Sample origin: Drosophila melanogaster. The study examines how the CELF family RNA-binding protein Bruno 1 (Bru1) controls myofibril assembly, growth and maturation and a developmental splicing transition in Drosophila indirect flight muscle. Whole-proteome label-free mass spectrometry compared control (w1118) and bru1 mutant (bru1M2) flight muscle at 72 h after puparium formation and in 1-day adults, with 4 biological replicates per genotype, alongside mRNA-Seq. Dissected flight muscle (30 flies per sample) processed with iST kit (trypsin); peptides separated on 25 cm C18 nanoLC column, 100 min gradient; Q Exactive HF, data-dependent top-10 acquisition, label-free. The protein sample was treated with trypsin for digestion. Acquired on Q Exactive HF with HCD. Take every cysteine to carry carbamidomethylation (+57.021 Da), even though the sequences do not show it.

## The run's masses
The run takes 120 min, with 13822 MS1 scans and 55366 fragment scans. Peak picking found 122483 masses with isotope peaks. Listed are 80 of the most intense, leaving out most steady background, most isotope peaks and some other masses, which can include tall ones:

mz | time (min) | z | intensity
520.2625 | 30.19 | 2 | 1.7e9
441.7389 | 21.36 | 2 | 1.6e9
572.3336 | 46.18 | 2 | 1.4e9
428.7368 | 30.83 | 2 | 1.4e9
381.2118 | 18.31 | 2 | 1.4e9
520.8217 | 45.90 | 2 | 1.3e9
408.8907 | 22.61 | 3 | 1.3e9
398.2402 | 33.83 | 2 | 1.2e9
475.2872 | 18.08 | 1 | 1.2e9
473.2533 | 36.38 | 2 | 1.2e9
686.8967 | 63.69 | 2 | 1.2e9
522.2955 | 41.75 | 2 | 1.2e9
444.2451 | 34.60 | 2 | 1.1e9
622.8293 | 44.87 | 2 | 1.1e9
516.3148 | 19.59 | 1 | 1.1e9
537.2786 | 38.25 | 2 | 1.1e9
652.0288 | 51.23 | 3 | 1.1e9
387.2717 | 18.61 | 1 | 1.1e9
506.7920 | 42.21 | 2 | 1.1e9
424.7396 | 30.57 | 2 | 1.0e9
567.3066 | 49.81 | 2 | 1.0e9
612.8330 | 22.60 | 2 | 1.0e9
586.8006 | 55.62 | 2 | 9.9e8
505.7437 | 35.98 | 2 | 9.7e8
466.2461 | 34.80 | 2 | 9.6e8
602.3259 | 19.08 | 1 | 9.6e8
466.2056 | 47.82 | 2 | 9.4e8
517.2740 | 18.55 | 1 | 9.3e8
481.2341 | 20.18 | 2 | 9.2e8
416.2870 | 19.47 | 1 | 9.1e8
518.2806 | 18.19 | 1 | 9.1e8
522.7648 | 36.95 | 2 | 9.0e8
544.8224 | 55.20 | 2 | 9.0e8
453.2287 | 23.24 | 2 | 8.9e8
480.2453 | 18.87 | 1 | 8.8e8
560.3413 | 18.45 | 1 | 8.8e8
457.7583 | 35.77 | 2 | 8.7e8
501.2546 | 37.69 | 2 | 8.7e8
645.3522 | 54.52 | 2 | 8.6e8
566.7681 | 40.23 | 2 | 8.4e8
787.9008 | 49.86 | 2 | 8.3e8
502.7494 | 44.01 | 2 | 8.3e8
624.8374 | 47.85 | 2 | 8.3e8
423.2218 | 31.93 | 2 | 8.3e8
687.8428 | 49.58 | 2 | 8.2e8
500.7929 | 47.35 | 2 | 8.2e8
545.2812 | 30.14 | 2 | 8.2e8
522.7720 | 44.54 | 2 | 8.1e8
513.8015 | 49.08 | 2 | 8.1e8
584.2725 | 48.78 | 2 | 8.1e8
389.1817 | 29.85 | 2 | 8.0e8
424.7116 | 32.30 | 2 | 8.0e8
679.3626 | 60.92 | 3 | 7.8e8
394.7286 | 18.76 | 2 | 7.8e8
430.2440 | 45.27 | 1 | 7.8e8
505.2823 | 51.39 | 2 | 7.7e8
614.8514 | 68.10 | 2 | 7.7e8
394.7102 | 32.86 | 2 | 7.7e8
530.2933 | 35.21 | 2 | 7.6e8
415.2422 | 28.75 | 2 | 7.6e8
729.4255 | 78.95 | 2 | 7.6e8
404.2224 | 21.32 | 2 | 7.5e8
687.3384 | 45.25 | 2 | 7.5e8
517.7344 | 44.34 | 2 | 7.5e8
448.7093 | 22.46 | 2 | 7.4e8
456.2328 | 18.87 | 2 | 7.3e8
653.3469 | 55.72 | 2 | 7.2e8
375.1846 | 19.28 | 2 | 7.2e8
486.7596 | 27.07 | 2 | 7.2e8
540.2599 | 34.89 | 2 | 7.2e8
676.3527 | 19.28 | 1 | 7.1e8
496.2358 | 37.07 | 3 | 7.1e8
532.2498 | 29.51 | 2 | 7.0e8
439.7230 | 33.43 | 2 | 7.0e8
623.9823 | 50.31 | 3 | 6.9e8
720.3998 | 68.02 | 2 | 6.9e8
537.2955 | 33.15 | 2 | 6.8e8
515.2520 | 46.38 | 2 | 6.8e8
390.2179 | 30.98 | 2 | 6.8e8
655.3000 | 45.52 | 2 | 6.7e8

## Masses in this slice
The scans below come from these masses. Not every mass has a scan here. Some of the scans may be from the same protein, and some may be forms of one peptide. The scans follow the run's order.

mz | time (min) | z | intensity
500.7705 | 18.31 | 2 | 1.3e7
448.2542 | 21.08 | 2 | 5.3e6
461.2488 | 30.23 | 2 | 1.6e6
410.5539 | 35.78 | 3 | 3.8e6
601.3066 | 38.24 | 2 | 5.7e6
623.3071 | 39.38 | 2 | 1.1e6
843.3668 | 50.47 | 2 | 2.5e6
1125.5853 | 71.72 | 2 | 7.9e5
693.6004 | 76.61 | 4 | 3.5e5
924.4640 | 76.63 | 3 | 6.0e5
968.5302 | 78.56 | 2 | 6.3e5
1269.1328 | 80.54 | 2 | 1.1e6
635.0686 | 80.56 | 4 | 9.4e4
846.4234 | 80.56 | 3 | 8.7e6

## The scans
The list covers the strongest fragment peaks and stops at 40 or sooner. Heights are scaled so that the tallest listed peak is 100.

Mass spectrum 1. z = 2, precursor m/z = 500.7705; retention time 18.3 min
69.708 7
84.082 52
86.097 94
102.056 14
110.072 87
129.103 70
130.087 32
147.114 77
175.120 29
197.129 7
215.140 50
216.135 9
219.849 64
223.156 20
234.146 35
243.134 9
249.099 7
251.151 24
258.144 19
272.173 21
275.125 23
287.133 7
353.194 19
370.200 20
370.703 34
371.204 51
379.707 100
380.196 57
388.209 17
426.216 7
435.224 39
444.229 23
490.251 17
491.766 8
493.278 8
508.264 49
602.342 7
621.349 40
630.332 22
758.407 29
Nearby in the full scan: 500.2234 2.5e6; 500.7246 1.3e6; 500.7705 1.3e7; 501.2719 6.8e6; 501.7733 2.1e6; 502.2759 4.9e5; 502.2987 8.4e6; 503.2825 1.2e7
Matches:
1. IEHIHHSK - very strong, 99%
Protein: Large ribosomal subunit protein eL21 (RpL21, Q9V9M7)
Marked peaks: 84.082: immonium K-17, 86.097: immonium L/I, 102.056: immonium E, 110.072: immonium H, 129.103: y1-18, 130.087: y1-17, 147.114: y1, 215.140: a2, 216.135: y2-18, 223.156: int. HI-28, 234.146: y2, 243.134: b2, 251.151: int. HI, 275.125: int. HH, 353.194: y3-18, 370.703: y6-18(2+), 371.204: y3, 379.707: y6(2+), 380.196: b3, 388.209: int. HIH, 435.224: y7-18(2+), 444.229: y7(2+), 490.251: y4-18, 491.766: prec-18(2+), 493.278: b4, 508.264: y4, 602.342: a5, 621.349: y5, 630.332: b5, 758.407: y6

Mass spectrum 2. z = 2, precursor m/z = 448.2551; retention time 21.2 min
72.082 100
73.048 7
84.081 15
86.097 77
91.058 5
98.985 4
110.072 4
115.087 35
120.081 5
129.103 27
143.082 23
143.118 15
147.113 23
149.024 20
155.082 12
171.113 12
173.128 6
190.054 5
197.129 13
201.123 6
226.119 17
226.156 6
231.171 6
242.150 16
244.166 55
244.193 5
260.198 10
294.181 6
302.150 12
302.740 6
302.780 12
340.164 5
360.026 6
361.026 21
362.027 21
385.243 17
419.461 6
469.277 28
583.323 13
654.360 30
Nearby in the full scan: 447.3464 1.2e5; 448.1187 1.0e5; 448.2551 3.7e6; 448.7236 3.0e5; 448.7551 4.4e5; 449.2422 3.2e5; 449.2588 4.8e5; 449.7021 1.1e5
Matches:
1. KPSNQPPK - moderate, 70%
Protein: Doublesex cognate 73A (dsx-c73A, Q9VV62), if the peptide is right
Marked peaks: 84.081: immonium K-17, 129.103: y1-18, 147.113: y1, 226.156: b2, 244.166: y2, 469.277: y4, 583.323: y5

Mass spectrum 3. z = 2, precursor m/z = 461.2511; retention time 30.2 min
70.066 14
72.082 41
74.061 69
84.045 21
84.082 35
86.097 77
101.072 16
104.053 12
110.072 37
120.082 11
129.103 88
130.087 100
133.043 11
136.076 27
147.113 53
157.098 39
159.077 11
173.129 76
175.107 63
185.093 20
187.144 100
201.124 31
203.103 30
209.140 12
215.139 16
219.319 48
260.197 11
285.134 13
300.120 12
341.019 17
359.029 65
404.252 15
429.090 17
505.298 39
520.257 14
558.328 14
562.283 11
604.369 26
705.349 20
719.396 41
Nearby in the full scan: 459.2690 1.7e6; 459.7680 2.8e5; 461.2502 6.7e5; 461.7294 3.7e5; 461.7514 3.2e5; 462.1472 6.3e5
Matches:
1. TSEVTGSLK - strong, 90%
Protein: Fe2OG dioxygenase domain-containing protein (Alkbh8, Q9W232)
Marked peaks: 72.082: immonium V, 74.061: a1, 84.045: immonium E-18, 84.082: immonium K-17, 86.097: immonium L/I, 129.103: y1-18, 130.087: y1-17, 147.113: y1, 260.197: y2, 300.120: b3-18, 404.252: y4, 505.298: y5, 604.369: y6

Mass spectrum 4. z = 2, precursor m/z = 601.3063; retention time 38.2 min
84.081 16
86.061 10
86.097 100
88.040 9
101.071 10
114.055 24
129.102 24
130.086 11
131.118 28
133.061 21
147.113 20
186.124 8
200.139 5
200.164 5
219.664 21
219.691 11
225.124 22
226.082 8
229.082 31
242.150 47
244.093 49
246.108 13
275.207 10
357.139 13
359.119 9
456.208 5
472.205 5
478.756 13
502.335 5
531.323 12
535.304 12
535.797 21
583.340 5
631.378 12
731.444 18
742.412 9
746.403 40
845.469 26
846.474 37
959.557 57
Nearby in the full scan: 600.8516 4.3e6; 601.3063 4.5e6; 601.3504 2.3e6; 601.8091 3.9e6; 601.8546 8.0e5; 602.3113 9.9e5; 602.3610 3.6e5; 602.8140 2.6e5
Matches:
1. (ac)-ADQVDENLKK - very strong, 99%
Protein: 40S ribosomal protein S15 (RpS15, Q7JZW2)
Marked peaks: 84.081: immonium K-17, 86.061: a1, 86.097: immonium L/I, 88.040: immonium D, 101.071: immonium Q, 114.055: b1, 129.102: y1-18, 130.086: y1-17, 147.113: y1, 229.082: b2, 275.207: y2, 357.139: b3, 359.119: int. DEN, 456.208: b4, 472.205: int. QVDE, 478.756: y8-17(2+), 502.335: y4, 631.378: y5, 746.403: y6, 845.469: y7

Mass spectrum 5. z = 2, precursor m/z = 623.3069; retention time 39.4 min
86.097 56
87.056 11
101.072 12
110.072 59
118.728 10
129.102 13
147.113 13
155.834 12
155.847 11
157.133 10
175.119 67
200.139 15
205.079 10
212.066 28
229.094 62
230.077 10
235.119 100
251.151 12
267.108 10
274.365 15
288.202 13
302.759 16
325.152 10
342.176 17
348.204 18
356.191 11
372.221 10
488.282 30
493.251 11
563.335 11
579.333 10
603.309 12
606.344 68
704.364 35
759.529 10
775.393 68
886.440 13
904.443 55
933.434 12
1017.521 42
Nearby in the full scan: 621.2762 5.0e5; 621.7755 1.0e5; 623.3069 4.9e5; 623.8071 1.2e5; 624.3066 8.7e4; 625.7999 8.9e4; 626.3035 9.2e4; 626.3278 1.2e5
Matches:
1. NNLEATDAEIR - very strong, 99%
Protein: RE31380p (CG9380, Q6NP37)
Marked peaks: 86.097: immonium L/I, 87.056: a1, 175.119: y1, 212.066: b2-17, 229.094: b2, 288.202: y2, 325.152: b3-17, 342.176: b3, 488.282: y4, 603.309: y5, 704.364: y6, 775.393: y7, 904.443: y8, 1017.521: y9

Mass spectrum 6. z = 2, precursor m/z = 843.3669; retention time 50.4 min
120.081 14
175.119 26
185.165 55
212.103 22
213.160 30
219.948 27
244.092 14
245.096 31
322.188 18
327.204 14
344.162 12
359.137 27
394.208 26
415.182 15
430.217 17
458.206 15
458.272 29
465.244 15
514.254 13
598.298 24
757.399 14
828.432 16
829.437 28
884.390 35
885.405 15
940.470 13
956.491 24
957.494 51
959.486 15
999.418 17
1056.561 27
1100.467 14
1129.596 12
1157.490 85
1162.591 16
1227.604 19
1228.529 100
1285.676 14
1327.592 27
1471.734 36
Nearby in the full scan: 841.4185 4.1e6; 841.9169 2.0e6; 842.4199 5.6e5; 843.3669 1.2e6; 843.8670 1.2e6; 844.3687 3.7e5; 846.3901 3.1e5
Matches:
1. GGPM(ox)VAGTDGNDFEFR - very strong, 99%
Protein: Protein jagunal (jagn, Q7K1V5)
Marked peaks: 120.081: immonium F, 175.119: y1, 212.103: b3, 245.096: int. PM(ox), 322.188: y2, 344.162: int. PM(ox)V, 359.137: b4, 394.208: b5-64, 458.206: b5, 465.244: b6-64, 598.298: y4, 884.390: y7, 999.418: y8, 1100.467: y9, 1157.490: y10, 1228.529: y11, 1327.592: y12

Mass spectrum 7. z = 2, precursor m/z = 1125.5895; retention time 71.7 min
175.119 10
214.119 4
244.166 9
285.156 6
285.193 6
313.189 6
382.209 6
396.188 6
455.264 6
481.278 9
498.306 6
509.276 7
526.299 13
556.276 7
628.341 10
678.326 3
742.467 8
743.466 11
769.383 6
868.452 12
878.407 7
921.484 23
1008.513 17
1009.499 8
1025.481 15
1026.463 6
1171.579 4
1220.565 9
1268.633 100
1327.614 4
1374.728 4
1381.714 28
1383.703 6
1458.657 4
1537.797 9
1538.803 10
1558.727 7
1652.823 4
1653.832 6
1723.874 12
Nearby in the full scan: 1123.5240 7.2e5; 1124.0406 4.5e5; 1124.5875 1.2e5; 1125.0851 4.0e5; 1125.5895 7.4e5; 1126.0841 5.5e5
Matches:
1. AAGINVADGVIPYSPTGFQFPK as its M+1 isotope - very strong, 99%
Protein: RE31380p (CG9380, Q6NP37)
Marked peaks: 214.119: int. NV, 244.166: y2, 285.156: int. GIN, 285.193: a4, 313.189: b4, 498.306: a6, 509.276: b6-17, 526.299: b6, 678.326: int. PTGFQF, 769.383: b9, 868.452: b10, 921.484: y8, 1008.513: y9, 1171.579: y10, 1268.633: y11, 1381.714: y12, 1537.797: y14, 1538.803: y14 iso1, 1652.823: y15, 1653.832: y15 iso1, 1723.874: y16

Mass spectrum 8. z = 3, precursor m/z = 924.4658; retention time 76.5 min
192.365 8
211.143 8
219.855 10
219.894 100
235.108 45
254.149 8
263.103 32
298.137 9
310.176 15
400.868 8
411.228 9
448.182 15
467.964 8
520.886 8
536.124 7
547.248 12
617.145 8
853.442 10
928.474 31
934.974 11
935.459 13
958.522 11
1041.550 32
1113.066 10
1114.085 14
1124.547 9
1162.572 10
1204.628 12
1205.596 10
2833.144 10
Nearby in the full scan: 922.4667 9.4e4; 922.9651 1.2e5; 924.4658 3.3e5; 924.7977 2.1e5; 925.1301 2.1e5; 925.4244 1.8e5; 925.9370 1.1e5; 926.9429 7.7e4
Matches:
1. DFGQVEVKPEMIGHYLGEFALTYK - strong, 90%
Protein: 40S ribosomal protein S15 (RpS15, Q7JZW2)
Marked peaks: 235.108: a2, 254.149: y4-17(2+), 263.103: b2, 310.176: y2, 411.228: y3, 448.182: b4, 547.248: b5, 853.442: y7-18, 928.474: y8, 934.974: y16(2+), 1041.550: y9, 1113.066: y19(2+), 1124.547: b20(2+), 1204.628: y10

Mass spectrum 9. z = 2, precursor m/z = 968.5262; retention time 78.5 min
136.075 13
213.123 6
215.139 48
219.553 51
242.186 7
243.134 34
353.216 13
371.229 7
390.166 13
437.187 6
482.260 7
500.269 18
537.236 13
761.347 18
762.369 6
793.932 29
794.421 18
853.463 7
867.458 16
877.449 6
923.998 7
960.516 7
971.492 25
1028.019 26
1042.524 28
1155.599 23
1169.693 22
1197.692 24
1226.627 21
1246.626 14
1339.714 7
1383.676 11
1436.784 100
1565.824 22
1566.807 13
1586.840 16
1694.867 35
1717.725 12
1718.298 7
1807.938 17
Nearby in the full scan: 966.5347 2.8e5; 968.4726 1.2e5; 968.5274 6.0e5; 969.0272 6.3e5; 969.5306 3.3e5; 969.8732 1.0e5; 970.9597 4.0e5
Matches:
1. KLEEPIALAPIPYEFIA with a sodium ion in place of a proton (+21.982 Da); the site is not settled - strong, 90%
Protein: Large ribosomal subunit protein eL21 (RpL21, Q9V9M7)
Marked peaks: 136.075: immonium Y, 215.139: int. LE-28, 242.186: b2, 243.134: int. LE, 353.216: b3-18, 371.229: b3, 482.260: b4-18, 500.269: b4, 761.347: y6, 793.932: b14(2+), 867.458: b15(2+), 923.998: b16(2+), 971.492: y8, 1042.524: y9, 1155.599: y10, 1226.627: y11, 1339.714: y12, 1436.784: y13, 1565.824: y14, 1586.840: b14, 1694.867: y15, 1807.938: y16

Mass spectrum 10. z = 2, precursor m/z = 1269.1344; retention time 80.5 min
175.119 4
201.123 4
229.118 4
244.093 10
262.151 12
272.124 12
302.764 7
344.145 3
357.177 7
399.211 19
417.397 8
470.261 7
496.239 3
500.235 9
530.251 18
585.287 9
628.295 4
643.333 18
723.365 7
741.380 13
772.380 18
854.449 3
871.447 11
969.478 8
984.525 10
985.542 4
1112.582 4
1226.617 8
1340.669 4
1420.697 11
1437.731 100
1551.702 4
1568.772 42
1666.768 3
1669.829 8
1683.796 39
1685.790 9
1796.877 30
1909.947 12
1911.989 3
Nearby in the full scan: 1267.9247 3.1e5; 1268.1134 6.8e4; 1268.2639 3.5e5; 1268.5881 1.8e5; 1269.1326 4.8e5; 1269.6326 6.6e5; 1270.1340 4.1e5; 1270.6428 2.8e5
Matches:
1. GVDLDQLLDMPNNQLVELMHSR - very strong, 99%
Protein: 40S ribosomal protein S15 (RpS15, Q7JZW2)
Marked peaks: 175.119: y1, 201.123: int. DL-28, 229.118: int. DL, 244.093: int. DQ, 262.151: y2, 272.124: b3, 344.145: int. DLD, 357.177: int. LDQ, 399.211: y3, 470.261: int. LDQL, 500.235: b5, 530.251: y4, 628.295: b6, 643.333: y5, 723.365: b7-18, 741.380: b7, 772.380: y6, 854.449: b8, 871.447: y7, 969.478: b9, 984.525: y8, 1112.582: y9, 1226.617: y10, 1340.669: y11, 1420.697: y12-17, 1437.731: y12, 1568.772: y13, 1666.768: y14-17, 1683.796: y14, 1796.877: y15, 1909.947: y16

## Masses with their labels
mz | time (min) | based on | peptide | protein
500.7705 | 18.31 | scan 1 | IEHIHHSK | RpL21
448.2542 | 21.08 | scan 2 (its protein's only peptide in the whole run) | KPSNQPPK (uncertain) | dsx-c73A, if the peptide is right (rests on one peptide)
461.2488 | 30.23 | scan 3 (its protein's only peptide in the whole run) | TSEVTGSLK | Alkbh8 (rests on one peptide)
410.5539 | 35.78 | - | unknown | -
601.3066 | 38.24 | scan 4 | (ac)-ADQVDENLKK | RpS15
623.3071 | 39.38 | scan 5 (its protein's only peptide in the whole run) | NNLEATDAEIR | RE31380p (Q6NP37) (rests on one peptide)
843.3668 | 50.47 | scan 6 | GGPM(ox)VAGTDGNDFEFR | jagn
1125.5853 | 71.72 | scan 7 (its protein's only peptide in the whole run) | AAGINVADGVIPYSPTGFQFPK as its M+1 isotope | RE31380p (Q6NP37) (rests on one peptide)
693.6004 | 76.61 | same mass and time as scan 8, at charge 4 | DFGQVEVKPEMIGHYLGEFALTYK | RpS15
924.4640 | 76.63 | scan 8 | DFGQVEVKPEMIGHYLGEFALTYK | RpS15
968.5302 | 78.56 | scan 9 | KLEEPIALAPIPYEFIA + a sodium ion in place of a proton (+21.982 Da) (site open) | RpL21
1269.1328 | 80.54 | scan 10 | GVDLDQLLDMPNNQLVELMHSR | RpS15
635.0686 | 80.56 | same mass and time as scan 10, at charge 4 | GVDLDQLLDMPNNQLVELMHSR | RpS15
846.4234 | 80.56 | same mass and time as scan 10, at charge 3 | GVDLDQLLDMPNNQLVELMHSR | RpS15

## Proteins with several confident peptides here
- Scans 1 and 9: 2 peptides of Large ribosomal subunit protein eL21 (RpL21, Q9V9M7). These scans cover residues 93-100 and 143-159 of its 159 residues.
- Scans 4, 8 and 10: 3 peptides of 40S ribosomal protein S15 (RpS15, Q7JZW2). These scans cover residues 2-11, 22-43 and 104-127 of its 148 residues.
- Scans 5 and 7: 2 peptides of RE31380p (CG9380, Q6NP37). These scans cover residues 128-149 and 375-385 of its 870 residues.